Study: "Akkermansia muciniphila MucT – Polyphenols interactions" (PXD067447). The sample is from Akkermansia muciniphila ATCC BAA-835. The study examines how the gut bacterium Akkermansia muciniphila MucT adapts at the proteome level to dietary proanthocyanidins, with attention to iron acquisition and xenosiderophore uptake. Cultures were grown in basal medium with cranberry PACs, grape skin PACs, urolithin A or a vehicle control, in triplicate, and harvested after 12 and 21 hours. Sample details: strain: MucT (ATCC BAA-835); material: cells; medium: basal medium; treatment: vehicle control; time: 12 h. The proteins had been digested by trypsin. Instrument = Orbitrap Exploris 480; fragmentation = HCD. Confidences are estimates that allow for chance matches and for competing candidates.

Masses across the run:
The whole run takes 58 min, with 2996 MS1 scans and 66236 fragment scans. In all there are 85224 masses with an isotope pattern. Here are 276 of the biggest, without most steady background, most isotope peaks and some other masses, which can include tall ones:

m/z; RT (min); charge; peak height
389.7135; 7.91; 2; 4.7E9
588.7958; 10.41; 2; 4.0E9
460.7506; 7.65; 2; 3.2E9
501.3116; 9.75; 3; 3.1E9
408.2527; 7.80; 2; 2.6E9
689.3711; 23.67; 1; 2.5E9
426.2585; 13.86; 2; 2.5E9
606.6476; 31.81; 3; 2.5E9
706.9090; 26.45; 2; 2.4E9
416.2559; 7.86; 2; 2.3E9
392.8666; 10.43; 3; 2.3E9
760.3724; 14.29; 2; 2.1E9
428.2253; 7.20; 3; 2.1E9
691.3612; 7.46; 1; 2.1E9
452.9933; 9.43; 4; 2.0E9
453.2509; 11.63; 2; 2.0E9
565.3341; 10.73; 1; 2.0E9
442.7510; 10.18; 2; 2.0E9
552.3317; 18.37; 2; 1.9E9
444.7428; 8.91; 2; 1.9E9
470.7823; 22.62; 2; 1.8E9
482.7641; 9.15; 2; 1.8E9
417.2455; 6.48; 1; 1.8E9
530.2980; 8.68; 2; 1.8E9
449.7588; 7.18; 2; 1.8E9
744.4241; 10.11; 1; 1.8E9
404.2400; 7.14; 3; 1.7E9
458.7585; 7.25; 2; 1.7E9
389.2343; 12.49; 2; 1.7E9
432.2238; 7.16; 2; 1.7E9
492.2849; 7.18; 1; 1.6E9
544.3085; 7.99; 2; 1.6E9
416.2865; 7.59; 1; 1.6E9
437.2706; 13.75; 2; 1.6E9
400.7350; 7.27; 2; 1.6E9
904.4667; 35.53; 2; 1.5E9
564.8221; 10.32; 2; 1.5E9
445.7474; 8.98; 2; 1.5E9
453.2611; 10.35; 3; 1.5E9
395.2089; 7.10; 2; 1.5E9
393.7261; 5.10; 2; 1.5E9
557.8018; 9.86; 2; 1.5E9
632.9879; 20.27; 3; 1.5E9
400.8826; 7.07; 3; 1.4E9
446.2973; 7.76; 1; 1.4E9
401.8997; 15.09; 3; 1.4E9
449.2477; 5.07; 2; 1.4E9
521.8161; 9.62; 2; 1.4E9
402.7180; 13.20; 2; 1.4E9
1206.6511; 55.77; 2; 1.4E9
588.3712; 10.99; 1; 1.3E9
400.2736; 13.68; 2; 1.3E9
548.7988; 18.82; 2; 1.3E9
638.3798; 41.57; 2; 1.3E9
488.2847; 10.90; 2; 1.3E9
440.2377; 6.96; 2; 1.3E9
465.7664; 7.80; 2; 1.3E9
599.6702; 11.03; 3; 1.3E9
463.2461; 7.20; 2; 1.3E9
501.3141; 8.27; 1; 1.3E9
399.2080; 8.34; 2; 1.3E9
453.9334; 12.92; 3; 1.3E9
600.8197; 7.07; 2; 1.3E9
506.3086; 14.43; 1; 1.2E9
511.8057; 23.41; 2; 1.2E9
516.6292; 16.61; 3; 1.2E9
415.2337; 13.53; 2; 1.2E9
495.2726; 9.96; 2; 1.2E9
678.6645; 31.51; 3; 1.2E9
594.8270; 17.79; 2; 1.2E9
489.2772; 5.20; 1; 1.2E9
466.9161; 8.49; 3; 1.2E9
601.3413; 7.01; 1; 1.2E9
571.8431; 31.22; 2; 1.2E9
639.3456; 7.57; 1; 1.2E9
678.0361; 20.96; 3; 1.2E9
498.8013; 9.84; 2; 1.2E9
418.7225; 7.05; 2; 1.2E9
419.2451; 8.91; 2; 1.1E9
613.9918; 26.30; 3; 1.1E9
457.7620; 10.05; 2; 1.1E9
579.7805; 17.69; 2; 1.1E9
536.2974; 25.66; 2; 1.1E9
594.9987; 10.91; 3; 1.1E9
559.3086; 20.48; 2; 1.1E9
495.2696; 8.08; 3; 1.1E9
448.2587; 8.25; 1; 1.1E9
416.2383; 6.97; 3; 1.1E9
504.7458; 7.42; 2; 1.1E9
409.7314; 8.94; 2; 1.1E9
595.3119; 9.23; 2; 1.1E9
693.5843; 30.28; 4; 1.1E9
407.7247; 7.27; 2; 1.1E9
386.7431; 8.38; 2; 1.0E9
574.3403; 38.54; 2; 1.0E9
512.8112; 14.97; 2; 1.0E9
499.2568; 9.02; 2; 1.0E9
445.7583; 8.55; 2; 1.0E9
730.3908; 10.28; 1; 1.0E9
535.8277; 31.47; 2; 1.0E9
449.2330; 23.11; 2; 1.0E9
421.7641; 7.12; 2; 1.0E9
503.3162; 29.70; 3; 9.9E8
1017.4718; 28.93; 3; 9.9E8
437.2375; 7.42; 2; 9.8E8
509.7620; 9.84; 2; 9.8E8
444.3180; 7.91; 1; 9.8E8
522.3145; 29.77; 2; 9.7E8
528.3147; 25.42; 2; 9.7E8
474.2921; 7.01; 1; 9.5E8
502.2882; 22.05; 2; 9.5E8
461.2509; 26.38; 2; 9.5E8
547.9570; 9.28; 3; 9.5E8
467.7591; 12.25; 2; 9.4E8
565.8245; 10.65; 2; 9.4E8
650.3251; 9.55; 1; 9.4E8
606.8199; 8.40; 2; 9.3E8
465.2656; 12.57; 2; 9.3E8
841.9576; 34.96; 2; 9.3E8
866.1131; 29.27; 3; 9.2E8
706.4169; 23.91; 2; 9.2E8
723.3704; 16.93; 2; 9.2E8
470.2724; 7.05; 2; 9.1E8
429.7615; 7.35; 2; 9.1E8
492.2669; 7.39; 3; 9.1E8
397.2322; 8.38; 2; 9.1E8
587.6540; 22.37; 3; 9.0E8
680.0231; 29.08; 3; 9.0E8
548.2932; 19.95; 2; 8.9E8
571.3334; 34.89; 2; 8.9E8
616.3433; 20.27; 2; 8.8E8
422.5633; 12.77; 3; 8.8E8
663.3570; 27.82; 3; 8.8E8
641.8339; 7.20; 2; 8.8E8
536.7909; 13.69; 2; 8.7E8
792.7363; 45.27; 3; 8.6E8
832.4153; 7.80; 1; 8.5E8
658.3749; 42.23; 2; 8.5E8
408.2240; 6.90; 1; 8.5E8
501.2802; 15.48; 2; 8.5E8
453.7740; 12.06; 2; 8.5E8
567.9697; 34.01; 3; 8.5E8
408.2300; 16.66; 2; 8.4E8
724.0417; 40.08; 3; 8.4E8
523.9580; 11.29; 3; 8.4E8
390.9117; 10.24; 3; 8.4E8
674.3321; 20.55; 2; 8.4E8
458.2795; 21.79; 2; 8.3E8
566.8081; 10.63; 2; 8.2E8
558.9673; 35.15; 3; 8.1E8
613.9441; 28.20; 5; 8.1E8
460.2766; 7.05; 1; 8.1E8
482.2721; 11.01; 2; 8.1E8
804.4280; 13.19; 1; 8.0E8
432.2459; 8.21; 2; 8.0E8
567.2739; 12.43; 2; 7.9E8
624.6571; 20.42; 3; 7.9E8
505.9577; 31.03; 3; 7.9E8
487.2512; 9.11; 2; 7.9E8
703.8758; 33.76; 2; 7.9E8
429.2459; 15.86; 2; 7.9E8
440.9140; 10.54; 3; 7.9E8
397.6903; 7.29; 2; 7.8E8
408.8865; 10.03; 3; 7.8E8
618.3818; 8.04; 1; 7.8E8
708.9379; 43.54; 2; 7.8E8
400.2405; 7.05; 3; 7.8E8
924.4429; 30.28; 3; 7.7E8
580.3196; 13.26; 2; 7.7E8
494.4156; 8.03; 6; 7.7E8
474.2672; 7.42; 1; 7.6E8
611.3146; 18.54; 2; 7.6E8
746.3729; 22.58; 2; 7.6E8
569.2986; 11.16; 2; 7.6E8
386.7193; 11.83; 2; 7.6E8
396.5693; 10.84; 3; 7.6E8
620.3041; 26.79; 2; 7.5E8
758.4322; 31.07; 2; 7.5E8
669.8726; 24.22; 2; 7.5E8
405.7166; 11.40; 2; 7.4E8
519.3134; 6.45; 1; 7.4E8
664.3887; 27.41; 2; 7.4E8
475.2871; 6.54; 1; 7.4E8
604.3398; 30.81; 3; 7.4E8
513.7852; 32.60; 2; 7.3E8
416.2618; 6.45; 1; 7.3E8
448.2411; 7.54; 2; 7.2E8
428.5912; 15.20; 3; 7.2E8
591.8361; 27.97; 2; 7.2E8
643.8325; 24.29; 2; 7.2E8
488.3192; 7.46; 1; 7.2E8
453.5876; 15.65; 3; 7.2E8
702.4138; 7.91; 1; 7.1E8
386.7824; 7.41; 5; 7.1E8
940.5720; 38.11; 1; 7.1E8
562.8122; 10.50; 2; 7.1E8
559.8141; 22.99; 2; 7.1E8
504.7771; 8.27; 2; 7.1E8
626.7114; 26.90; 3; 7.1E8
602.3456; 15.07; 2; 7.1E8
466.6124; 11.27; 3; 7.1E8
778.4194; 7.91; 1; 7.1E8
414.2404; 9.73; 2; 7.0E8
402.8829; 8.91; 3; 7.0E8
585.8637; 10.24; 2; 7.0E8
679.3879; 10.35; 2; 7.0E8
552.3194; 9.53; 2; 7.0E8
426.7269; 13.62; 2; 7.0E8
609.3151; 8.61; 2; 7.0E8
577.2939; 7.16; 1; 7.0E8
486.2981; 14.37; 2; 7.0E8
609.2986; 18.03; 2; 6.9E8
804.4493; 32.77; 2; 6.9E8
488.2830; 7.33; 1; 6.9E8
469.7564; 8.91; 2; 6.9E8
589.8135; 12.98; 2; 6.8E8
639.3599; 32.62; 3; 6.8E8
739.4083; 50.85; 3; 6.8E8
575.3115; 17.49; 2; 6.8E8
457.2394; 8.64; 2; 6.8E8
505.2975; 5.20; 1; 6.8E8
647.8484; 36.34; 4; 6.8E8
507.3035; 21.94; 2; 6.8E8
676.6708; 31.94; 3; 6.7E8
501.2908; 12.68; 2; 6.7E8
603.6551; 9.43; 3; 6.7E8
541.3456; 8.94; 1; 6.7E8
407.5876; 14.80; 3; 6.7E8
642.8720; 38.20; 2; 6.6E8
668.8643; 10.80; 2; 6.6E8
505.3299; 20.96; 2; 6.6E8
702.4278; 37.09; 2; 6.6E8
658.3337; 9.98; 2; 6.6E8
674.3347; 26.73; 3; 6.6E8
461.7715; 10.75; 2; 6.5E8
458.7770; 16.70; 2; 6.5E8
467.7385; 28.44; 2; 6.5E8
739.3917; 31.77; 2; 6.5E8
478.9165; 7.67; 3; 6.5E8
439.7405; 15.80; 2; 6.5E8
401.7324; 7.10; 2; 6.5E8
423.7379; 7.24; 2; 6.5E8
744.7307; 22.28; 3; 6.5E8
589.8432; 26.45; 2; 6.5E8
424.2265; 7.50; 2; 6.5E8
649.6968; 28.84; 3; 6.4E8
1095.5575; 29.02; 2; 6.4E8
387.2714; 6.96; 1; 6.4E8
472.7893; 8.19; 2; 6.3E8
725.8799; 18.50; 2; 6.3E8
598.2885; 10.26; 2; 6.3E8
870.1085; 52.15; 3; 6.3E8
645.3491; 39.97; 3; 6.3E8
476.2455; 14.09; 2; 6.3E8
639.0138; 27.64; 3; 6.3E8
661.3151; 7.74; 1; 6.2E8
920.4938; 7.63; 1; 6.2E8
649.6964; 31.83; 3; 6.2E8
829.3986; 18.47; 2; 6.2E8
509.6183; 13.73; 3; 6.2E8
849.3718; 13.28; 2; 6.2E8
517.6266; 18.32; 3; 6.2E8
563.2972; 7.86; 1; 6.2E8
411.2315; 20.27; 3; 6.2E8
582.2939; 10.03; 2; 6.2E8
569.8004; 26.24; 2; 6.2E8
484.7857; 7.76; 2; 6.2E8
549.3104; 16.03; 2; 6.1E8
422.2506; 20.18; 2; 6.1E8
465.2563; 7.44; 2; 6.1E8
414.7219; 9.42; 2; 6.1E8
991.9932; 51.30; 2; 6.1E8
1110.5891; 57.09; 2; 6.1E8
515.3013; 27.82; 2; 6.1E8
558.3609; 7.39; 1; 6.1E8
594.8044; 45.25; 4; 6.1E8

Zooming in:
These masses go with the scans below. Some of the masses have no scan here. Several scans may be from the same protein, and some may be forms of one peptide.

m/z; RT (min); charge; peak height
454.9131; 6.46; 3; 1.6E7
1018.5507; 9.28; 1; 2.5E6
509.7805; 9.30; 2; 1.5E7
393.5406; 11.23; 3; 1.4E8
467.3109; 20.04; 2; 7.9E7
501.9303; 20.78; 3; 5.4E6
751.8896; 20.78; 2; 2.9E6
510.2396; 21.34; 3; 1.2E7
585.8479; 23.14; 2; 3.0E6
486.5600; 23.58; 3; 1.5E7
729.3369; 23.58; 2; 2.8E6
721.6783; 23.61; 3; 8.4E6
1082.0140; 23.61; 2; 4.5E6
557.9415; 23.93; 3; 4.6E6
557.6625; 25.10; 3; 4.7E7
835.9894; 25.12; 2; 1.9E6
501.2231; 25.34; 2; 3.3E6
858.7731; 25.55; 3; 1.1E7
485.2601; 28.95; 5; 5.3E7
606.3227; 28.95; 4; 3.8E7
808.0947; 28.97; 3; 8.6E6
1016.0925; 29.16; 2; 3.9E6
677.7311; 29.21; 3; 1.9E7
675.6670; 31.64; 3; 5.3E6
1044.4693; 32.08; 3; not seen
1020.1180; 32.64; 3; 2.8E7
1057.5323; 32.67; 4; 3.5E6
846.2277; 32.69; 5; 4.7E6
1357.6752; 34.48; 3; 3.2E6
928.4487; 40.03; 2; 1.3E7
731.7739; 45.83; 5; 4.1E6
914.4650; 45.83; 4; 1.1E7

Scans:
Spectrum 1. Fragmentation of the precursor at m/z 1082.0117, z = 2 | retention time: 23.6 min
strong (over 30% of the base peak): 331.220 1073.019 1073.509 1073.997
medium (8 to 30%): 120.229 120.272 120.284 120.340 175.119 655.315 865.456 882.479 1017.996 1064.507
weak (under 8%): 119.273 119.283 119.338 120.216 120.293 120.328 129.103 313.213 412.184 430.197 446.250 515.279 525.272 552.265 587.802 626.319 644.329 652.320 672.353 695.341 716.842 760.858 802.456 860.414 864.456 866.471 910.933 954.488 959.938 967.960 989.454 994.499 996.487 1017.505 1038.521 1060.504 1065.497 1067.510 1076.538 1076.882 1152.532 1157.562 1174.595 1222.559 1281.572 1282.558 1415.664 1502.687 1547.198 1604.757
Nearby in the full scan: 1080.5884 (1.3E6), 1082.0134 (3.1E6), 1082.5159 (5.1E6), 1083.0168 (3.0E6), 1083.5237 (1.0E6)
Call: EVNSLTSEEYEPLPEDRR
Probability correct: 99%
Fragment assignments: 1073.51 (precursor-NH3 2+), 1073.02 (precursor-H2O 2+), 331.22 (y2), 882.48 (y7), 865.46 (y7-NH3), 655.32 (y5-NH3), 175.12 (y1), 1017.51 (y17 2+), 446.25 (y3), 989.45 (b9), 1281.57 (b11), 1174.60 (y9), 672.35 (y5), 412.18 (b4-H2O), 313.21 (y2-H2O), 1157.56 (y9-NH3), 652.32 (y10 2+), 430.20 (b4), 864.46 (y7-H2O), 967.96 (y16 2+), 644.33 (b6), 1152.53 (b10), 525.27 (b5-H2O), 626.32 (b6-H2O), 910.93 (y15 2+), 994.50 (y8-NH3), 860.41 (b8), 716.84 (y11 2+), 1502.69 (y12-NH3), 1415.66 (y11-NH3), 587.80 (y9 2+)

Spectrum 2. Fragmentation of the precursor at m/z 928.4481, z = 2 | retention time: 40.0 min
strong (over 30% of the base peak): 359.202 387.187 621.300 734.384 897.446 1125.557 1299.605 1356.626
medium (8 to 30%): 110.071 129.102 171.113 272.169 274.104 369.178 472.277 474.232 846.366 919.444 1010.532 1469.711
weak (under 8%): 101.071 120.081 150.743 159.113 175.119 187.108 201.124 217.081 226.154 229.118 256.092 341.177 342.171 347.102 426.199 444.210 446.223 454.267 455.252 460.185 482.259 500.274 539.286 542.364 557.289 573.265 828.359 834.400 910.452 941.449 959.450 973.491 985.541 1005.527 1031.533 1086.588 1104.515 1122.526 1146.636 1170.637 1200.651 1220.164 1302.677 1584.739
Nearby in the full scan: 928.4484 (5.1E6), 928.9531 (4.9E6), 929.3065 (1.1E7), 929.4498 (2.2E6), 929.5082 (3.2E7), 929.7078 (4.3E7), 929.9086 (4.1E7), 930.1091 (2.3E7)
Call: IGTDLGC(+71.04)DIYLFDSPR
Probability correct: 90%
Fragment assignments: 1356.63 (y11), 897.45 (y7), 1125.56 (y9), 359.20 (y3), 621.30 (y5), 387.19 (b4), 1299.61 (y10), 734.38 (y6), 1010.53 (y8), 1469.71 (y12), 474.23 (y4), 472.28 (a5), 369.18 (b4-H2O), 272.17 (y2), 171.11 (b2), 274.10 (internal GTD), 846.37 (b8), 919.44 (precursor-H2O 2+), 1584.74 (b14), 175.12 (y1), 256.09 (internal GTD-H2O), 201.12 (internal DL-CO), 120.08 (imm F), 482.26 (b5-H2O), 828.36 (b8-H2O), 500.27 (b5), 539.29 (b6-H2O), 460.19 (internal DLGC(+71.04)), 959.45 (b9), 229.12 (internal DL), 557.29 (b6), 217.08 (internal TD), 347.10 (internal GC(+71.04)D)

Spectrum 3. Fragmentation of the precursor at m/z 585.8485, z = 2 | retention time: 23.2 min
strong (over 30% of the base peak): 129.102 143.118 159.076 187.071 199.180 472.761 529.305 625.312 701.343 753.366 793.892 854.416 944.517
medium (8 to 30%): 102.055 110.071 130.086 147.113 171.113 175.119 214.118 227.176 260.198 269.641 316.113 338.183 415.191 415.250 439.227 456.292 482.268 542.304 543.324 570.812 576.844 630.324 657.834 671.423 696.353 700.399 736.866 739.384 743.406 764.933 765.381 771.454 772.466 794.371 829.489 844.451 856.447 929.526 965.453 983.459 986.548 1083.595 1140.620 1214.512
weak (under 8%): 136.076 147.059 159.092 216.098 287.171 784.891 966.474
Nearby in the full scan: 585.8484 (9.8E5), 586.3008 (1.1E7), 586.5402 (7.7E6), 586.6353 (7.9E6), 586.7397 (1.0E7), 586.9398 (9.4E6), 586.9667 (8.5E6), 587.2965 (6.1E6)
Call: LLDGTKSPIAR
Probability correct: 99%
Fragment assignments: 944.52 (y9), 472.76 (y9 2+), 529.31 (y10 2+), 199.18 (a2), 543.32 (y5), 829.49 (y8), 175.12 (y1), 415.25 (y8 2+), 576.84 (precursor-H2O 2+), 456.29 (y4), 671.42 (y6), 227.18 (b2), 772.47 (y7), 287.17 (internal GTK)

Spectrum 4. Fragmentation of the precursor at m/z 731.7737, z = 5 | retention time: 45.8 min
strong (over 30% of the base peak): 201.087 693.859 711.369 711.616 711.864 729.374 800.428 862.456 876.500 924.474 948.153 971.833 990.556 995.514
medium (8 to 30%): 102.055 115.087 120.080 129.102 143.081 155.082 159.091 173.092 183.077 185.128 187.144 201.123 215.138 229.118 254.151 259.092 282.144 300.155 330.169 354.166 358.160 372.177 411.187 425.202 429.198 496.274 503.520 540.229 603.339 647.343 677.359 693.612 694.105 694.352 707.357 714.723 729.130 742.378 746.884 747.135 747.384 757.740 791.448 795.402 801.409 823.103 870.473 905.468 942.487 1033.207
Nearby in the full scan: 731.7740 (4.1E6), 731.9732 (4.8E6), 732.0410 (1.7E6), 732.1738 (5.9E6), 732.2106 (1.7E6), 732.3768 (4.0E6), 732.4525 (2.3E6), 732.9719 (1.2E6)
Call: EAVEELAAAGEWQELNDRFYKTLAFGTGGLRGR
Probability correct: 90%
Fragment assignments: 924.47 (y24 3+), 948.15 (y25 3+), 971.83 (y26 3+), 862.46 (y22 3+), 995.51 (y27 3+), 800.43 (y21 3+), 201.09 (b2), 757.74 (y20 3+), 159.09 (imm W), 259.09 (internal EE), 229.12 (internal VE), 215.14 (internal TL), 187.14 (internal TL-CO), 905.47 (y23 3+), 173.09 (a2), 143.08 (internal AA), 540.23 (b5-H2O), 282.14 (b3-H2O), 102.06 (a1), 354.17 (internal EEL-H2O), 120.08 (imm F), 714.72 (y19 3+), 115.09 (internal AA-CO), 603.34 (y12 2+), 358.16 (internal VEE), 411.19 (b4-H2O), 372.18 (internal EEL), 185.13 (internal LA), 300.16 (b3), 795.40 (b8-H2O), 1033.21 (y28 3+), 183.08 (b2-H2O), 496.27 (y10 2+), 429.20 (b4), 201.12 (internal VE-CO)

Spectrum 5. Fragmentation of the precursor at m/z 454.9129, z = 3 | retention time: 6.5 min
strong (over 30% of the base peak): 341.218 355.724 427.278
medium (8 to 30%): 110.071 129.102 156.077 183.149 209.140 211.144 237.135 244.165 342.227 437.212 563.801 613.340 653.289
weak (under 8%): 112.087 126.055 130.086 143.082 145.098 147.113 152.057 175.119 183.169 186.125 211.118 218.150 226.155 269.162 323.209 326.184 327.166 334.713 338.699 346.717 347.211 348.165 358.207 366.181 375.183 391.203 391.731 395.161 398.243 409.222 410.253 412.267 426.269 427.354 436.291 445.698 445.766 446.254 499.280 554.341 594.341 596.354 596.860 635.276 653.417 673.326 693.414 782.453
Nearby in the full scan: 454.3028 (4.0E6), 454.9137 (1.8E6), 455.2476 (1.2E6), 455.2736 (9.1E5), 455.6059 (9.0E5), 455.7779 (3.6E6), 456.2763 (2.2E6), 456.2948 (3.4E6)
Call: HVEATDPGRKPR
Probability correct: 99%
Fragment assignments: 355.72 (y6 2+), 437.21 (b4), 653.29 (b6), 563.80 (y10 2+), 110.07 (imm H), 237.14 (b2), 209.14 (a2), 613.34 (y11 2+), 342.23 (internal GRK), 347.21 (y6-NH3 2+), 175.12 (y1), 499.28 (y9 2+), 226.16 (internal KP), 635.28 (b6-H2O), 348.17 (b3-H2O), 112.09 (imm R-NH3), 366.18 (b3), 693.41 (y6-NH3), 409.22 (a4)

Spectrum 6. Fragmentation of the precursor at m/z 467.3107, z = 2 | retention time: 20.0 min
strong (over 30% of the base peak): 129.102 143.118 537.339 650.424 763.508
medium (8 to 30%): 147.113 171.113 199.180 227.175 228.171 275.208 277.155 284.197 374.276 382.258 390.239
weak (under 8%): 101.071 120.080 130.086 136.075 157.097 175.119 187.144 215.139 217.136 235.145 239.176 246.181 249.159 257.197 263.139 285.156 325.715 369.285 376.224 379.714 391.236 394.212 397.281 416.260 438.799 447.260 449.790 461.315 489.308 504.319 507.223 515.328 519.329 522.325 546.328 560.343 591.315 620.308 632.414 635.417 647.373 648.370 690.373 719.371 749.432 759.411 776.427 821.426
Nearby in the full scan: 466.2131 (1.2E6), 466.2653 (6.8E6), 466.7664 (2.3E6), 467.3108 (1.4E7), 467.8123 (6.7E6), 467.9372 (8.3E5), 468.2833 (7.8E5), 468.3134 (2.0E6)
Call: GLIIYVKK
Probability correct: 99%
Fragment assignments: 650.42 (y5), 143.12 (a2), 537.34 (y4), 763.51 (y6), 129.10 (y1-H2O), 275.21 (y2), 171.11 (b2), 284.20 (b3), 199.18 (internal LI-CO), 374.28 (y3), 382.26 (y6 2+), 390.24 (internal IIY), 228.17 (internal VK), 277.16 (internal IY), 227.18 (internal LI), 147.11 (y1), 376.22 (internal IYV), 130.09 (y1-NH3), 391.24 (internal YVK), 257.20 (y2-H2O), 489.31 (internal IIYV), 438.80 (y7 2+), 235.15 (internal YV-CO), 249.16 (internal IY-CO), 325.72 (y5 2+), 397.28 (b4), 519.33 (y4-H2O), 263.14 (internal YV), 136.08 (imm Y), 504.32 (internal IYVK), 369.29 (a4), 560.34 (b5)

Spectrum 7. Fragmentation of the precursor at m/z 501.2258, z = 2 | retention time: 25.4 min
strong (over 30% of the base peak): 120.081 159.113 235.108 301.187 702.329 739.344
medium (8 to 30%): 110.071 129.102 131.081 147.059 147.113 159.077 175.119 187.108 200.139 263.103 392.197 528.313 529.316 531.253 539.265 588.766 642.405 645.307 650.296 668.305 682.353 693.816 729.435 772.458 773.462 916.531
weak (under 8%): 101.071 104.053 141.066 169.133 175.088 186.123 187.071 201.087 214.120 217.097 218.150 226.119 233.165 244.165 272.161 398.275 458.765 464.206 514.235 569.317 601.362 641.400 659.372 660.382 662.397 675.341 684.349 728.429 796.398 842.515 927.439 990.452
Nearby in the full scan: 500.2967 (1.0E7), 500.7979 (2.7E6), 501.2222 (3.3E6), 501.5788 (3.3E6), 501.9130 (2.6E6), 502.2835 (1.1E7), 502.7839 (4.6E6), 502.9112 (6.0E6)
Call: DFAEFC(+71.04)AK
Probability correct: 90%
Fragment assignments: 235.11 (a2), 739.34 (y6), 120.08 (imm F), 668.31 (y5), 539.27 (y4), 129.10 (y1-H2O), 263.10 (b2), 200.14 (y2-H2O), 392.20 (y3), 650.30 (y5-H2O), 147.11 (y1), 218.15 (y2)

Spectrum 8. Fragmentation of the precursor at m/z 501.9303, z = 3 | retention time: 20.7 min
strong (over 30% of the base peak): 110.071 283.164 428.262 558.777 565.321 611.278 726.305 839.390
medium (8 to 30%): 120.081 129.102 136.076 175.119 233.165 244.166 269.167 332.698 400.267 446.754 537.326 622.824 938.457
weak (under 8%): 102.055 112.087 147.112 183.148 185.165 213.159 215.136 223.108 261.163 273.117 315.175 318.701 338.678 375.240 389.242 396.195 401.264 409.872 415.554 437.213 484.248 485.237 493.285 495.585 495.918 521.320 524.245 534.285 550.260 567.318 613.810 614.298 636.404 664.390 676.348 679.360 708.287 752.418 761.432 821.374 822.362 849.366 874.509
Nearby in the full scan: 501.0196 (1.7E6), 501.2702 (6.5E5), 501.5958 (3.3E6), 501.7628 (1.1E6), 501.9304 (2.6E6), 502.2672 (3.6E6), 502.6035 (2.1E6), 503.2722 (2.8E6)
Call: RGTLHVLDSSFDR at M+1
Probability correct: 99%
Fragment assignments: 283.16 (b5 2+), 839.39 (y7), 565.32 (b5), 428.26 (b4), 726.31 (y6), 110.07 (imm H), 611.28 (y5), 332.70 (b6 2+), 175.12 (y1), 938.46 (y8), 120.08 (imm F), 400.27 (a4), 446.75 (b8 2+), 537.33 (a5), 185.17 (internal VL-CO), 664.39 (b6), 524.25 (y4), 389.24 (b7 2+), 495.92 (precursor-NH3 3+), 821.37 (y7-H2O), 822.36 (y7-NH3), 213.16 (internal VL), 437.21 (y3), 112.09 (imm R-NH3), 315.18 (b3), 273.12 (y2-NH3)

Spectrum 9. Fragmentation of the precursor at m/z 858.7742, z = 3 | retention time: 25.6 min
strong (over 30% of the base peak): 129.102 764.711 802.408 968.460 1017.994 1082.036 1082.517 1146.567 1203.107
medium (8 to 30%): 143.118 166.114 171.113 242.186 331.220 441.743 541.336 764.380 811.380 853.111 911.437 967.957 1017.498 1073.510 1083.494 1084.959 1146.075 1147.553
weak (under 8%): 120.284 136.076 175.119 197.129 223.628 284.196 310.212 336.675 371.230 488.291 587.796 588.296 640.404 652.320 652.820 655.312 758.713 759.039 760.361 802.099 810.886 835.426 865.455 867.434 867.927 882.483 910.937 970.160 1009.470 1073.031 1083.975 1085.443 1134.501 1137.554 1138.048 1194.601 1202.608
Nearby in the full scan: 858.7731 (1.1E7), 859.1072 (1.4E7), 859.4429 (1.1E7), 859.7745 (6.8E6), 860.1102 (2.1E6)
Against scan 1, the neutral mass is about 411.29 Da heavier. Shared peaks include that scan's y1, y2, y7, y9 2+, y10 2+, y15 2+, y16 2+ and y17 2+.
Call: AVIKEVNSLTSEEYEPLPEDRR
Probability correct: 99%
Fragment assignments: 968.46 (y16 2+ M+1), 1017.50 (y17 2+), 171.11 (b2), 1146.08 (y19 2+), 143.12 (a2), 967.96 (y16 2+), 166.11 (y2 2+), 331.22 (y2), 1073.51 (y18-NH3 2+), 441.74 (y7 2+), 541.34 (b5), 764.38 (y19 3+), 853.11 (precursor-NH3 3+), 1138.05 (y19-NH3 2+ M+1), 284.20 (b3), 640.40 (b6), 1202.61 (y20 2+), 910.94 (y15 2+), 865.46 (y7-NH3), 882.48 (y7), 175.12 (y1), 336.68 (y5 2+), 588.30 (y9 2+ M+1), 810.89 (y13 2+), 1137.55 (y19-NH3 2+), 136.08 (imm Y), 867.43 (y14 2+), 587.80 (y9 2+), 655.31 (y5-NH3), 652.82 (y10 2+ M+1), 652.32 (y10 2+), 760.36 (y12 2+), 223.63 (y3 2+), 371.23 (internal IKE)

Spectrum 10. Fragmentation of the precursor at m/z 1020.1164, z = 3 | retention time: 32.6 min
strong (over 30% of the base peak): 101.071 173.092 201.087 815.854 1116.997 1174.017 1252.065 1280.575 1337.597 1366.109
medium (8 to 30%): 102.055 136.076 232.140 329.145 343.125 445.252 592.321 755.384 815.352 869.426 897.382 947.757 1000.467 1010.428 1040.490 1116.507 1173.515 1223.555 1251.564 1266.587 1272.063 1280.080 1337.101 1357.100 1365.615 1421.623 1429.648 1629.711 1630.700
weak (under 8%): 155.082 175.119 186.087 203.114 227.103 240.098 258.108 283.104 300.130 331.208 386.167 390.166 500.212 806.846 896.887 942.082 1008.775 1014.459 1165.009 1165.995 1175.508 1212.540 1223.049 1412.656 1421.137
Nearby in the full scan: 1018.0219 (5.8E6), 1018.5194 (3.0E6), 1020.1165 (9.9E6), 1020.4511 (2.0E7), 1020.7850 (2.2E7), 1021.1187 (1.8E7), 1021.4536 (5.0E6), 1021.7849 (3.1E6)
Call: AEQGNGGVNGRPEYP(+15.99)CVGT(-18.01)ACMNYFNVGR
Probability correct: 50%
Also possible: AEQGNGGVNGRPEYPCVGT(-18.01)ACM(+15.99)NYFNVGR - 25%
Same sequence; the site is what is uncertain.
Fragment assignments, assuming the first: 101.07 (imm Q), 173.09 (a2), 201.09 (b2), 815.85 (y15 2+ M+1), 869.43 (y7), 1000.47 (y8), 592.32 (y5), 1365.62 (y26 2+), 1173.52 (y21 2+), 1280.08 (y24 2+), 755.38 (y6), 232.14 (y2), 815.35 (y15 2+), 1223.56 (y22 2+ M+1), 329.15 (b3), 1429.65 (b14), 445.25 (y4), 1040.49 (b11), 1116.51 (y20 2+), 1251.56 (y23 2+), 1357.10 (y26-NH3 2+), 897.38 (y16 2+ M+1), 1337.10 (y25 2+), 1629.71 (y15), 1266.59 (b13), 136.08 (imm Y), 102.06 (imm E), 386.17 (b4), 240.10 (internal EQ-H2O), 1223.05 (y22 2+), 186.09 (internal QG), 155.08 (internal T(-18.01)A), 175.12 (y1), 300.13 (internal QGN), 258.11 (internal EQ), 1165.01 (y21-NH3 2+), 806.85 (y15-NH3 2+), 331.21 (y3), 390.17 (internal PEY), 500.21 (b5), 896.89 (y16 2+), 227.10 (internal PE)

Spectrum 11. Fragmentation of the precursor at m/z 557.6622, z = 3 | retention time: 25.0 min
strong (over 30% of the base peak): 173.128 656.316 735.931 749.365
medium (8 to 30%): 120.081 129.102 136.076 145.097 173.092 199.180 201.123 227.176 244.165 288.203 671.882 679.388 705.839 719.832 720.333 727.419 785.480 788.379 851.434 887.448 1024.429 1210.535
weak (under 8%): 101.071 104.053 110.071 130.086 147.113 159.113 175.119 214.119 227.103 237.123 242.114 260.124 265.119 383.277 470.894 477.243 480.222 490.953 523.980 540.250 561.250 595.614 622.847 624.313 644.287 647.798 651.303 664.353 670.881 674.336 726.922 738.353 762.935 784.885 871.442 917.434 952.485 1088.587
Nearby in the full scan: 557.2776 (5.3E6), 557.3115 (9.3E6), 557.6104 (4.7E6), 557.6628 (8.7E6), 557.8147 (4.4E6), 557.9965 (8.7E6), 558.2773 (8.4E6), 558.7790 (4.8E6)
Call: TVLLRPELFNRGGAK
Probability correct: 99%
Fragment assignments: 735.93 (y13 2+), 173.13 (a2), 679.39 (y12 2+), 129.10 (y1-H2O), 201.12 (b2), 727.42 (b13 2+), 120.08 (imm F), 726.92 (y13-H2O 2+), 523.98 (y14 3+), 147.11 (y1), 1088.59 (y10), 490.95 (y13 3+), 383.28 (internal LLR), 130.09 (y1-NH3), 670.88 (y12-NH3 2+), 622.85 (y11 2+), 762.94 (b14 2+)
Apparently also in the isolation window: YTLNFSSGAR/2 at m/z 558.28, with 175.12 (y1), 265.12 (b2), 477.24 (y5), 624.31 (y6), 738.35 (y7), 851.43 (y8), 952.49 (y9)

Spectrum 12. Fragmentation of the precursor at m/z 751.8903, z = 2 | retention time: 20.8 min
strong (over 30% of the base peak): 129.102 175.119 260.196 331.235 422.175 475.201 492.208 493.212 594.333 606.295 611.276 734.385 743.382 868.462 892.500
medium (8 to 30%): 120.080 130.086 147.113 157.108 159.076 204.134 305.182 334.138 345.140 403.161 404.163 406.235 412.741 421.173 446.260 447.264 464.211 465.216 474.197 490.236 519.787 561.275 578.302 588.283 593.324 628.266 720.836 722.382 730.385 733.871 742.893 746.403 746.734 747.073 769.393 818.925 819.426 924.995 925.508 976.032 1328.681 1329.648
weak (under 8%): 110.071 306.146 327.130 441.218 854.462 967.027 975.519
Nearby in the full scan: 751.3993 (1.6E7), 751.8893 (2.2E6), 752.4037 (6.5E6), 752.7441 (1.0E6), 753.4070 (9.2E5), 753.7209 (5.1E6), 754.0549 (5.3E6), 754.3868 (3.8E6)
Call: RGTLHVLDSSFDR
Probability correct: 60%
Fragment assignments: 743.38 (precursor-NH3 2+), 611.28 (y5), 892.50 (b8), 175.12 (y1), 120.08 (imm F), 742.89 (precursor-H2O 2+), 1328.68 (b12), 1329.65 (y12-NH3), 157.11 (y1-H2O), 110.07 (imm H)

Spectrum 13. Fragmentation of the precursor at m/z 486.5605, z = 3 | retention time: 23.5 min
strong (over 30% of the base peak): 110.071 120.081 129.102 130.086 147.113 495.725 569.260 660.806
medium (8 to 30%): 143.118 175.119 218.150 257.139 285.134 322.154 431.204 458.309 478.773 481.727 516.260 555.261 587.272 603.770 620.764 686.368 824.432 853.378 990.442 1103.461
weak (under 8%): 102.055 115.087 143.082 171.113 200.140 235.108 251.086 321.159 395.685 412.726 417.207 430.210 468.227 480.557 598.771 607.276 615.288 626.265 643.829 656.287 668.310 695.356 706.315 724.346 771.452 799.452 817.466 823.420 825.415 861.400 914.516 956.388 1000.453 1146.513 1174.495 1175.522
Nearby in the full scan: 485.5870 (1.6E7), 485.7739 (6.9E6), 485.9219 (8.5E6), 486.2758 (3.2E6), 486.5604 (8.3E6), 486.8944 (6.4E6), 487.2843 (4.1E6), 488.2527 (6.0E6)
Call: HFSRDFAEFCAK
Probability correct: 99%
Fragment assignments: 110.07 (imm H), 495.73 (b8 2+), 129.10 (y1-H2O), 120.08 (imm F), 660.81 (y11 2+), 130.09 (y1-NH3), 569.26 (b9 2+), 147.11 (y1), 620.76 (b10 2+), 990.44 (b8), 587.27 (y10 2+), 431.20 (b7 2+), 218.15 (y2), 257.14 (a2), 285.13 (b2), 322.15 (b5 2+), 321.16 (y3), 468.23 (y4), 861.40 (b7), 200.14 (y2-H2O), 395.69 (b6 2+), 626.27 (b5-NH3), 102.06 (imm E), 656.29 (b11 2+), 480.56 (precursor-H2O 3+), 251.09 (internal FC), 668.31 (y6), 235.11 (internal FS)
Apparently also in the isolation window: RLMDLGIR/2 at m/z 487.28, with 175.12 (y1), 458.31 (y4), 516.26 (b4), 686.37 (b6), 799.45 (b7), 817.47 (y7)

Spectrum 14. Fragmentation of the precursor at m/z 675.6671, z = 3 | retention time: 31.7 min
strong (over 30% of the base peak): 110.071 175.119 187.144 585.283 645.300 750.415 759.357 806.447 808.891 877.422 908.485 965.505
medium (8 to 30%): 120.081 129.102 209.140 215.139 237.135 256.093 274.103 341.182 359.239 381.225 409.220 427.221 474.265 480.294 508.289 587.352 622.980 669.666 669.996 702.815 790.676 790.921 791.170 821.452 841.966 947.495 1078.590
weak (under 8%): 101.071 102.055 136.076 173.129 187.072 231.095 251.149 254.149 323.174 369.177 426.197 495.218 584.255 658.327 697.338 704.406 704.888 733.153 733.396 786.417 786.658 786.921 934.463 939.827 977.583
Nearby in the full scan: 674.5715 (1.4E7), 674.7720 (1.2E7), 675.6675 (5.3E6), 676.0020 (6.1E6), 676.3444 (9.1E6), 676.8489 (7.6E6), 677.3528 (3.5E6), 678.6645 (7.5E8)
Call: GTLHVLDSSFDRIYMDR
Probability correct: 99%
Fragment assignments: 759.36 (y12 2+), 808.89 (y13 2+), 110.07 (imm H), 585.28 (y14 3+), 877.42 (y14 2+), 645.30 (y10 2+), 187.14 (internal TL-CO), 175.12 (y1), 409.22 (b4), 427.22 (y6 2+), 702.82 (y11 2+), 670.00 (precursor-NH3 3+), 381.23 (a4), 508.29 (b5), 669.67 (precursor-H2O 3+), 215.14 (internal TL), 237.14 (internal HV), 209.14 (internal HV-CO), 480.29 (a5), 622.98 (y15 3+), 120.08 (imm F), 251.15 (internal LH), 584.26 (y4), 136.08 (imm Y), 697.34 (y5), 254.15 (b3-H2O)
Apparently also in the isolation window: EGSLGSAYLDLAR/2 at m/z 676.34, with 187.07 (b2), 274.10 (b3), 359.24 (y3), 474.27 (y4), 587.35 (y5), 750.42 (y6), 821.45 (y7), 908.49 (y8), 965.51 (y9), 1078.59 (y10)

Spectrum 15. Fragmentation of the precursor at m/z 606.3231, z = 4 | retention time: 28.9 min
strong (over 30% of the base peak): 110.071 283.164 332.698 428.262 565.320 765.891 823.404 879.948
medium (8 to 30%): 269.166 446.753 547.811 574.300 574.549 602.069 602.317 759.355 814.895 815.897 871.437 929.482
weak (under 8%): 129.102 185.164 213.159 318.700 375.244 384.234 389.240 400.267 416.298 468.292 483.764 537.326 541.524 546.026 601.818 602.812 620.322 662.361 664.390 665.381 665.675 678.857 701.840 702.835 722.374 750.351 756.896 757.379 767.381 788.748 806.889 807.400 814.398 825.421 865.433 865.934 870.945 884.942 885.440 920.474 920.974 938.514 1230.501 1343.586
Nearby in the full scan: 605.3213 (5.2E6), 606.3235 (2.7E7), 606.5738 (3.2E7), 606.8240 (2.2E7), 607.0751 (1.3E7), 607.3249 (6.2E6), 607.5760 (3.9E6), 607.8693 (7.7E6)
Call: RGTLHVLDSSFDRIYMDRLK
Probability correct: 99%
Fragment assignments: 283.16 (b5 2+), 879.95 (y14 2+), 823.40 (y13 2+), 565.32 (b5), 428.26 (b4), 110.07 (imm H), 765.89 (y12 2+), 332.70 (b6 2+), 929.48 (y15 2+), 871.44 (y14-NH3 2+), 602.07 (precursor-NH3 4+), 547.81 (y8 2+), 446.75 (b8 2+), 602.32 (precursor-NH3 4+ M+1), 814.90 (y13-NH3 2+), 389.24 (b7 2+), 400.27 (a4), 870.95 (y14-H2O 2+), 416.30 (y3), 664.39 (b6), 601.82 (precursor-H2O 4+), 722.37 (y11 2+), 537.33 (a5), 814.40 (y13-H2O 2+), 757.38 (y12-NH3 2+), 185.16 (internal VL-CO), 665.68 (y16 3+), 678.86 (y10 2+), 920.97 (y15-NH3 2+), 825.42 (y6), 920.47 (y15-H2O 2+), 129.10 (y1-H2O), 938.51 (y7), 662.36 (y5), 213.16 (internal VL)

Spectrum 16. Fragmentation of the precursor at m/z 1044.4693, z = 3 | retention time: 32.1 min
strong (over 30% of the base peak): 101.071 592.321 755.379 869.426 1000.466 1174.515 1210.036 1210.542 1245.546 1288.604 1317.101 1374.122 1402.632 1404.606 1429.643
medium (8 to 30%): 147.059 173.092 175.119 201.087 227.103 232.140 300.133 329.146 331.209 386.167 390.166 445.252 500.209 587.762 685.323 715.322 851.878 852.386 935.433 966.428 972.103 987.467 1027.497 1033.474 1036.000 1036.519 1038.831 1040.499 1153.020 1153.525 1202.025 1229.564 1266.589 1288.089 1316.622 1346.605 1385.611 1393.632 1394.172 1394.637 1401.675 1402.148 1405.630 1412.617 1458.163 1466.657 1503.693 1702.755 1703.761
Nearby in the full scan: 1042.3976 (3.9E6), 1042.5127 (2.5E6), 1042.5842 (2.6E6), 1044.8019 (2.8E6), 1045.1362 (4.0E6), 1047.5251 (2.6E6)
Call: AEQGNGGVNGRPEYPCVGTAC(+71.04)MNYFNVGR
Probability correct: 90%
Fragment assignments: 1174.52 (y9), 1210.54 (y21 2+ M+1), 869.43 (y7), 1000.47 (y8), 592.32 (y5), 1245.55 (y10), 755.38 (y6), 1429.64 (b14), 101.07 (imm Q), 1210.04 (y21 2+), 232.14 (y2), 1153.53 (y20 2+ M+1), 201.09 (b2), 173.09 (a2), 852.39 (y15 2+ M+1), 1040.50 (b11), 445.25 (y4), 1346.61 (y11), 851.88 (y15 2+), 1703.76 (y15 M+1), 300.13 (internal QGN), 329.15 (b3), 1266.59 (b13), 715.32 (b14 2+), 1288.09 (y23 2+), 390.17 (internal PEY), 331.21 (y3), 1702.76 (y15), 227.10 (internal PE), 1153.02 (y20 2+), 175.12 (y1), 386.17 (b4), 1412.62 (b14-NH3), 500.21 (b5), 1393.63 (y26-NH3 2+), 1385.61 (y12-H2O), 587.76 (y9 2+)

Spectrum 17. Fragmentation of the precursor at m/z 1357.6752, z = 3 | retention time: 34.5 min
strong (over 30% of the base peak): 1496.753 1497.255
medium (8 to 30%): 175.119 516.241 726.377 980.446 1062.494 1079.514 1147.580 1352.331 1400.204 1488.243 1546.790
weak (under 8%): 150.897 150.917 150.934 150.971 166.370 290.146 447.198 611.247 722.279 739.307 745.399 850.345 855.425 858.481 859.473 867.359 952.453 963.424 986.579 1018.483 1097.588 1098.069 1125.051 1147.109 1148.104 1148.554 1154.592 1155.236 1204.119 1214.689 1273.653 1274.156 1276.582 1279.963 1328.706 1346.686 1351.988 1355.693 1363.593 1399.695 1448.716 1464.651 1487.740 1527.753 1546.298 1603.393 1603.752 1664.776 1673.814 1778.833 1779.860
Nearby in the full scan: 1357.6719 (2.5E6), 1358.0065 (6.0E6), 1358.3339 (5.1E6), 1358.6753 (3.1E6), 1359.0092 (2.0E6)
Call: AYFNDGAQLVPPHDKAVIKEVNSLTSEEYEPLPEDR
Probability correct: 99%
Fragment assignments: 1497.26 (y26 2+ M+1), 1496.75 (y26 2+), 726.38 (y6), 1352.33 (precursor-NH3 3+ M+1), 516.24 (y4), 1079.51 (b10), 980.45 (b9), 175.12 (y1), 1400.20 (y24 2+ M+1), 1488.24 (y26-NH3 2+), 1062.49 (b10-NH3), 1546.79 (y27 2+ M+1), 1351.99 (precursor-NH3 3+), 1018.48 (y8), 963.42 (b9-NH3), 1778.83 (y15), 1464.65 (y12), 867.36 (b8), 1274.16 (y22 2+ M+1), 1363.59 (y11), 290.15 (y2), 855.43 (y7), 722.28 (b7-NH3), 739.31 (b7), 850.35 (b8-NH3), 1779.86 (y32-NH3 2+), 1204.12 (b22 2+), 1399.70 (y24 2+), 1664.78 (y14), 1276.58 (y10), 1546.30 (y27 2+), 447.20 (internal PPHD), 611.25 (b5), 952.45 (a9), 1147.11 (b21 2+), 1273.65 (y22 2+), 1487.74 (y26-H2O 2+), 1097.59 (b20 2+)

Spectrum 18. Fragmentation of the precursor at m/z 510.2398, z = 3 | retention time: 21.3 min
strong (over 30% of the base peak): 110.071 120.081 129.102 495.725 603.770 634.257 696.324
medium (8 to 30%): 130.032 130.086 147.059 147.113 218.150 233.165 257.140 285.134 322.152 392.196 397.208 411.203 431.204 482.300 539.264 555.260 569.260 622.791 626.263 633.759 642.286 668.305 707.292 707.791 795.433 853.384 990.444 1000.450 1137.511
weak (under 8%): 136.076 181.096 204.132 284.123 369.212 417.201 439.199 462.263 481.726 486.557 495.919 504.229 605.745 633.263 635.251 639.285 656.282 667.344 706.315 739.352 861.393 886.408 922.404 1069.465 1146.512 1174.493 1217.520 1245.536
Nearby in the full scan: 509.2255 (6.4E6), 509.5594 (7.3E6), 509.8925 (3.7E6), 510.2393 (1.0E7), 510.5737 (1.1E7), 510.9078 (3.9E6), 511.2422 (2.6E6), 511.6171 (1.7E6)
Compared with scan 13, this peptide measures about 71.04 Da heavier. Recurring here: that scan's b5 2+, b7, b7 2+, b8, b8 2+, b9 2+, y1 and y2. Moved by the same mass, divided by the ion's charge: scan 13's b10 2+ to 656.28, y3 to 392.20, y4 to 539.26, y10 2+ to 622.79, y11 2+ to 696.32.
Call: HFSRDFAEFC(+71.04)AK
Probability correct: 90%
Fragment assignments: 110.07 (imm H), 696.32 (y11 2+), 120.08 (imm F), 129.10 (y1-H2O), 495.73 (b8 2+), 622.79 (y10 2+), 147.11 (y1), 569.26 (b9 2+), 130.09 (y1-NH3), 990.44 (b8), 257.14 (a2), 285.13 (b2), 218.15 (y2), 392.20 (y3), 539.26 (y4), 322.15 (b5 2+), 1137.51 (b9), 431.20 (b7 2+), 668.31 (y5), 626.26 (b5-NH3), 656.28 (b10 2+), 861.39 (b7), 886.41 (y7)

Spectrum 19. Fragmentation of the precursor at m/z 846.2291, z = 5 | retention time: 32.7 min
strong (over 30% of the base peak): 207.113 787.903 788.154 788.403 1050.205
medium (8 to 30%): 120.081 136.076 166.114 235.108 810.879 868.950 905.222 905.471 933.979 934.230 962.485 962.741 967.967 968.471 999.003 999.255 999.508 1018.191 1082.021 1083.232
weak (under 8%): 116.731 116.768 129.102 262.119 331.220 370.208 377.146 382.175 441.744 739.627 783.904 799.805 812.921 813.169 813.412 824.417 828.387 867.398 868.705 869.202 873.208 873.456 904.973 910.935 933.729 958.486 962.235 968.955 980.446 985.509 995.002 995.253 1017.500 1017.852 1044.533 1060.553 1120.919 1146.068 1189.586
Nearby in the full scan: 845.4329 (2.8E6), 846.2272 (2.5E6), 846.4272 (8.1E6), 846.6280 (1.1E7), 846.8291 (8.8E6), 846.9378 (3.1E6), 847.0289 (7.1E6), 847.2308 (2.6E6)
Compared with scan 9, the neutral mass is about 1652.81 Da heavier. Recurring here: that scan's y2, y2 2+, y7 2+, y13 2+, y15 2+, y16 2+, y17 2+ and y19 2+.
Call: AYFNDGAQLVPPHDKAVIKEVNSLTSEEYEPLPEDRR
Probability correct: 90%
Fragment assignments: 1050.21 (y27 3+), 207.11 (a2), 136.08 (imm Y), 120.08 (imm F), 235.11 (b2), 1018.19 (y26 3+ M+1), 968.47 (y16 2+ M+1), 1083.23 (y28 3+), 1082.02 (y18 2+), 166.11 (y2 2+), 967.97 (y16 2+), 810.88 (y13 2+), 1017.50 (y17 2+), 1146.07 (y19 2+), 441.74 (y7 2+), 377.15 (internal FND), 1017.85 (y26 3+), 985.51 (y25 3+), 910.94 (y15 2+), 382.18 (b3), 370.21 (internal GAQL), 331.22 (y2), 1120.92 (y29 3+), 980.45 (b9)

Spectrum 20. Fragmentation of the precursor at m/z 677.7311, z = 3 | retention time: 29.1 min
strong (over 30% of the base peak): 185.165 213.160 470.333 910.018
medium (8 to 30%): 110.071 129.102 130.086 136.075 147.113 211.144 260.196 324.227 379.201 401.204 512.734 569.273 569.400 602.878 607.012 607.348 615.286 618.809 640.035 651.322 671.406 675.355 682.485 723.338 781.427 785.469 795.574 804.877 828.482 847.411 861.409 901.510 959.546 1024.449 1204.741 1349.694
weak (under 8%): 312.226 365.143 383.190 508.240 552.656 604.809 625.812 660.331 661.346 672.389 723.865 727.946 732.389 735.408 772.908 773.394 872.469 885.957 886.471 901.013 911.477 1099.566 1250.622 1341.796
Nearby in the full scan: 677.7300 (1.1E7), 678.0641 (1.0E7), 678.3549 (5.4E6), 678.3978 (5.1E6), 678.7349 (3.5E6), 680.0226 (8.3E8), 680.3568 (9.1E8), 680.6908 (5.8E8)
Call: IVYSNLHGTGGHIIVPLLK
Probability correct: 99%
Fragment assignments: 185.17 (a2), 470.33 (y4), 910.02 (y17 2+), 213.16 (b2), 607.35 (y17 3+ M+1), 675.36 (b13 2+), 828.48 (y16 2+), 671.41 (y13 2+), 1349.69 (b13), 136.08 (imm Y), 682.49 (y6), 618.81 (b12 2+), 129.10 (y1-H2O), 607.01 (y17 3+), 569.40 (y5), 1204.74 (y12), 147.11 (y1), 260.20 (y2), 959.55 (y18 2+), 110.07 (imm H), 211.14 (internal PL), 901.51 (y17-NH3 2+), 640.04 (y18 3+), 781.43 (b15 2+), 602.88 (y12 2+), 324.23 (internal PLL), 130.09 (y1-NH3), 795.57 (y7), 727.95 (y14 2+), 772.91 (b15-NH3 2+), 552.66 (y16 3+), 901.01 (y17-H2O 2+), 1341.80 (y13), 365.14 (internal YSN)

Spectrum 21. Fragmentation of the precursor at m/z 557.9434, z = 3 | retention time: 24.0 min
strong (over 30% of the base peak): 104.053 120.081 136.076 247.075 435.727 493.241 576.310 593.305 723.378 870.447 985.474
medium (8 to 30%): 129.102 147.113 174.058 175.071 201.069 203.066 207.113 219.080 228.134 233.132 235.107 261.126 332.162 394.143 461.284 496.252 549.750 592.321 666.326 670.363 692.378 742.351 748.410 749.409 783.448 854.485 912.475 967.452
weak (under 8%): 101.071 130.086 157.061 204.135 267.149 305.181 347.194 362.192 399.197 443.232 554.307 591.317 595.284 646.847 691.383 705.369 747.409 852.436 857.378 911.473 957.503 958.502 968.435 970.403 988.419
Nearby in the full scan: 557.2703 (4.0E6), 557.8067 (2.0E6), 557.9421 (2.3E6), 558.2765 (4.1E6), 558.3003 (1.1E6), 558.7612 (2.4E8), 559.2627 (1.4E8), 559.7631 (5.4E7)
Call: AYFNDGAQLVPPHDK
Probability correct: 90%
Fragment assignments: 593.31 (y5), 136.08 (imm Y), 120.08 (imm F), 207.11 (a2), 129.10 (y1-H2O), 235.11 (b2), 692.38 (y6), 147.11 (y1), 496.25 (y4), 399.20 (y3), 130.09 (y1-NH3), 101.07 (imm Q)
Apparently also in the isolation window: MDFFDRTGK/2 at m/z 558.76, with 204.14 (y2), 247.08 (b2), 305.18 (y3), 394.14 (b3), 461.28 (y4), 576.31 (y5), 723.38 (y6), 870.45 (y7), 970.40 (b8), 985.47 (y8)

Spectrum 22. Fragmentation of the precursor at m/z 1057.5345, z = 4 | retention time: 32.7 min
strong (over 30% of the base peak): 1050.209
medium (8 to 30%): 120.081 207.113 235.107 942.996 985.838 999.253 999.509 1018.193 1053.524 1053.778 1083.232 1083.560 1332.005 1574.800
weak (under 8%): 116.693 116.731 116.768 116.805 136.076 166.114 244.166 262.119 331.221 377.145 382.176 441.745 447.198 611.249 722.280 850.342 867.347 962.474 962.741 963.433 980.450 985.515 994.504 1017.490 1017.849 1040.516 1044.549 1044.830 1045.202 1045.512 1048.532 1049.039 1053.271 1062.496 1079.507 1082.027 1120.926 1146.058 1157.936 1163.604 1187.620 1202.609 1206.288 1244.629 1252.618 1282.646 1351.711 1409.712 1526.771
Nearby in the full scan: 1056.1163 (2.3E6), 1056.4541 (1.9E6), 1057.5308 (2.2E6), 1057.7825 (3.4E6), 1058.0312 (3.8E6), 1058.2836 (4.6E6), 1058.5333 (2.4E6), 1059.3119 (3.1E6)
The same neutral mass as scan 19, in a different charge state and at about the same time. Recurring here: that scan's y17 2+, y18 2+, y19 2+, y25 3+, y26 3+, y27 3+, y28 3+ and y29 3+.
Call: AYFNDGAQLVPPHDKAVIKEVNSLTSEEYEPLPEDRR
Probability correct: 90%
Fragment assignments: 1050.21 (y27 3+), 1083.56 (y28 3+ M+1), 207.11 (a2), 1053.78 (precursor-NH3 4+ M+2), 235.11 (b2), 1574.80 (y27 2+), 1053.52 (precursor-NH3 4+ M+1), 120.08 (imm F), 1018.19 (y26 3+ M+1), 1083.23 (y28 3+), 136.08 (imm Y), 985.52 (y25 3+), 331.22 (y2), 1079.51 (b10), 1163.60 (y30 3+), 441.75 (y7 2+), 980.45 (b9), 377.15 (internal FND), 722.28 (b7-NH3), 1146.06 (y19 2+), 1282.65 (y34 3+), 1202.61 (y20 2+), 1206.29 (y32 3+), 1082.03 (y18 2+), 166.11 (y2 2+), 1120.93 (y29 3+), 1053.27 (precursor-NH3 4+), 1244.63 (y33 3+), 994.50 (y8-NH3), 382.18 (b3), 1351.71 (y23 2+), 1062.50 (b10-NH3), 1017.49 (y17 2+), 867.35 (b8), 447.20 (internal PPHD), 611.25 (b5), 1409.71 (precursor 3+), 963.43 (b9-NH3), 262.12 (internal FN), 1017.85 (y26 3+), 850.34 (b8-NH3)

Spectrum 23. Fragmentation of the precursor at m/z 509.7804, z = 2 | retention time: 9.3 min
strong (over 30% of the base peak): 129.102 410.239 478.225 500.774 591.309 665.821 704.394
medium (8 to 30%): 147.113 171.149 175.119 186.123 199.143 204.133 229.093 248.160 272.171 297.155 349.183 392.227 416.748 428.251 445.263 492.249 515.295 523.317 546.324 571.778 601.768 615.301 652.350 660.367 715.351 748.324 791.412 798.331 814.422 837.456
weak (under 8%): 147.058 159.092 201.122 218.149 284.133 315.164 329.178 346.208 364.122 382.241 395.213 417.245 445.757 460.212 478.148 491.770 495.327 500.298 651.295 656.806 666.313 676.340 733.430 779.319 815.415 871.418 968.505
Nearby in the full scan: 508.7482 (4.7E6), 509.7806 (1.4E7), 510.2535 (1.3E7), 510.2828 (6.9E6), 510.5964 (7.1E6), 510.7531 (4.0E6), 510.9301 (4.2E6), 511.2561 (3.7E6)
Call: EGKLLESSR
Probability correct: 99%
Fragment assignments: 591.31 (y5), 500.77 (precursor-H2O 2+), 704.39 (y6), 478.23 (y4), 410.24 (b4-H2O), 349.18 (y3), 175.12 (y1), 428.25 (b4), 297.16 (b3-H2O), 445.26 (y8 2+), 186.12 (internal GK), 416.75 (y7 2+), 315.16 (b3), 460.21 (y4-H2O)
Apparently also in the isolation window: GGNMNSIQAK/2 at m/z 510.25, with 147.11 (y1), 218.15 (y2), 229.09 (b3), 346.21 (y3), 546.32 (y5), 660.37 (y6), 791.41 (y7)

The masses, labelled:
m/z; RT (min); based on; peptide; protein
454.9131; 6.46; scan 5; HVEATDPGRKPR; Phosphoglucomutase/phosphomannomutase alpha/beta/alpha domain I (B2ULV5)
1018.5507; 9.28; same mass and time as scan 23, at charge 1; EGKLLESSR; Phosphoglucomutase/phosphomannomutase alpha/beta/alpha domain I (B2ULV5)
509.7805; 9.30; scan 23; EGKLLESSR; Phosphoglucomutase/phosphomannomutase alpha/beta/alpha domain I (B2ULV5)
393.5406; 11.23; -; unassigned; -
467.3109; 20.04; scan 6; GLIIYVKK; Phosphoglucomutase/phosphomannomutase alpha/beta/alpha domain I (B2ULV5)
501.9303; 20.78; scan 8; RGTLHVLDSSFDR at M+1; Phosphoglucomutase/phosphomannomutase alpha/beta/alpha domain I (B2ULV5)
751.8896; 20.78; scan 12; RGTLHVLDSSFDR (uncertain); Phosphoglucomutase/phosphomannomutase alpha/beta/alpha domain I (B2ULV5), if the peptide is right
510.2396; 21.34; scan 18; HFSRDFAEFC(+71.04)AK; Phosphoglucomutase/phosphomannomutase alpha/beta/alpha domain I (B2ULV5)
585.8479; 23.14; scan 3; LLDGTKSPIAR; Phosphoglucomutase/phosphomannomutase alpha/beta/alpha domain I (B2ULV5)
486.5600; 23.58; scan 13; HFSRDFAEFCAK; Phosphoglucomutase/phosphomannomutase alpha/beta/alpha domain I (B2ULV5)
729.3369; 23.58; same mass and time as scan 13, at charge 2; HFSRDFAEFCAK; Phosphoglucomutase/phosphomannomutase alpha/beta/alpha domain I (B2ULV5)
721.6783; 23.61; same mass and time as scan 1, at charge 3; EVNSLTSEEYEPLPEDRR; Phosphoglucomutase/phosphomannomutase alpha/beta/alpha domain I (B2ULV5)
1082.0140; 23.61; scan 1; EVNSLTSEEYEPLPEDRR; Phosphoglucomutase/phosphomannomutase alpha/beta/alpha domain I (B2ULV5)
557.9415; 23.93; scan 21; AYFNDGAQLVPPHDK; Phosphoglucomutase/phosphomannomutase alpha/beta/alpha domain I (B2ULV5)
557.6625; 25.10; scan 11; TVLLRPELFNRGGAK; Phosphoglucomutase/phosphomannomutase alpha/beta/alpha domain I (B2ULV5)
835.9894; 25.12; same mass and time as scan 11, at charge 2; TVLLRPELFNRGGAK; Phosphoglucomutase/phosphomannomutase alpha/beta/alpha domain I (B2ULV5)
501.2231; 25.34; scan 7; DFAEFC(+71.04)AK; Phosphoglucomutase/phosphomannomutase alpha/beta/alpha domain I (B2ULV5)
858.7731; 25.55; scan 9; AVIKEVNSLTSEEYEPLPEDRR; Phosphoglucomutase/phosphomannomutase alpha/beta/alpha domain I (B2ULV5)
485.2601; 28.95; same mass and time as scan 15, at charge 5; RGTLHVLDSSFDRIYMDRLK; Phosphoglucomutase/phosphomannomutase alpha/beta/alpha domain I (B2ULV5)
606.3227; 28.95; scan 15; RGTLHVLDSSFDRIYMDRLK; Phosphoglucomutase/phosphomannomutase alpha/beta/alpha domain I (B2ULV5)
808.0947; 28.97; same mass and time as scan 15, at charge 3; RGTLHVLDSSFDRIYMDRLK; Phosphoglucomutase/phosphomannomutase alpha/beta/alpha domain I (B2ULV5)
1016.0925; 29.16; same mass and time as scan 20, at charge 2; IVYSNLHGTGGHIIVPLLK; Phosphoglucomutase/phosphomannomutase alpha/beta/alpha domain I (B2ULV5)
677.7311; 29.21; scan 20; IVYSNLHGTGGHIIVPLLK; Phosphoglucomutase/phosphomannomutase alpha/beta/alpha domain I (B2ULV5)
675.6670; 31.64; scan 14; GTLHVLDSSFDRIYMDR; Phosphoglucomutase/phosphomannomutase alpha/beta/alpha domain I (B2ULV5)
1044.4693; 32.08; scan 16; AEQGNGGVNGRPEYPCVGTAC(+71.04)MNYFNVGR; Phosphoglucomutase/phosphomannomutase alpha/beta/alpha domain I (B2ULV5)
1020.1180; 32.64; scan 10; AEQGNGGVNGRPEYP(+15.99)CVGT(-18.01)ACMNYFNVGR (only a guess); Phosphoglucomutase/phosphomannomutase alpha/beta/alpha domain I (B2ULV5), if the peptide is right
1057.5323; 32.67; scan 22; AYFNDGAQLVPPHDKAVIKEVNSLTSEEYEPLPEDRR; Phosphoglucomutase/phosphomannomutase alpha/beta/alpha domain I (B2ULV5)
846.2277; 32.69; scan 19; AYFNDGAQLVPPHDKAVIKEVNSLTSEEYEPLPEDRR; Phosphoglucomutase/phosphomannomutase alpha/beta/alpha domain I (B2ULV5)
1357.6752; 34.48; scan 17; AYFNDGAQLVPPHDKAVIKEVNSLTSEEYEPLPEDR; Phosphoglucomutase/phosphomannomutase alpha/beta/alpha domain I (B2ULV5)
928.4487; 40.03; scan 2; IGTDLGC(+71.04)DIYLFDSPR; Phosphoglucomutase/phosphomannomutase alpha/beta/alpha domain I (B2ULV5)
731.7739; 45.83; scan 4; EAVEELAAAGEWQELNDRFYKTLAFGTGGLRGR; Phosphoglucomutase/phosphomannomutase alpha/beta/alpha domain I (B2ULV5)
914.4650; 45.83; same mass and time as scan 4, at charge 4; EAVEELAAAGEWQELNDRFYKTLAFGTGGLRGR; Phosphoglucomutase/phosphomannomutase alpha/beta/alpha domain I (B2ULV5)

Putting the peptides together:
- Scans 1, 2, 3, 4, 5, 6, 7, 8, 9, 11, 13, 14, 15, 16, 17, 18, 19, 20, 21, 22 and 23: 19 peptides of Phosphoglucomutase/phosphomannomutase alpha/beta/alpha domain I (Amuc_0155, B2ULV5). These scans cover residues 21-29, 35-78, 87-115, 119-138, 147-174 and 208-297 of its 651 residues. Scans 10 and 12 may belong here too.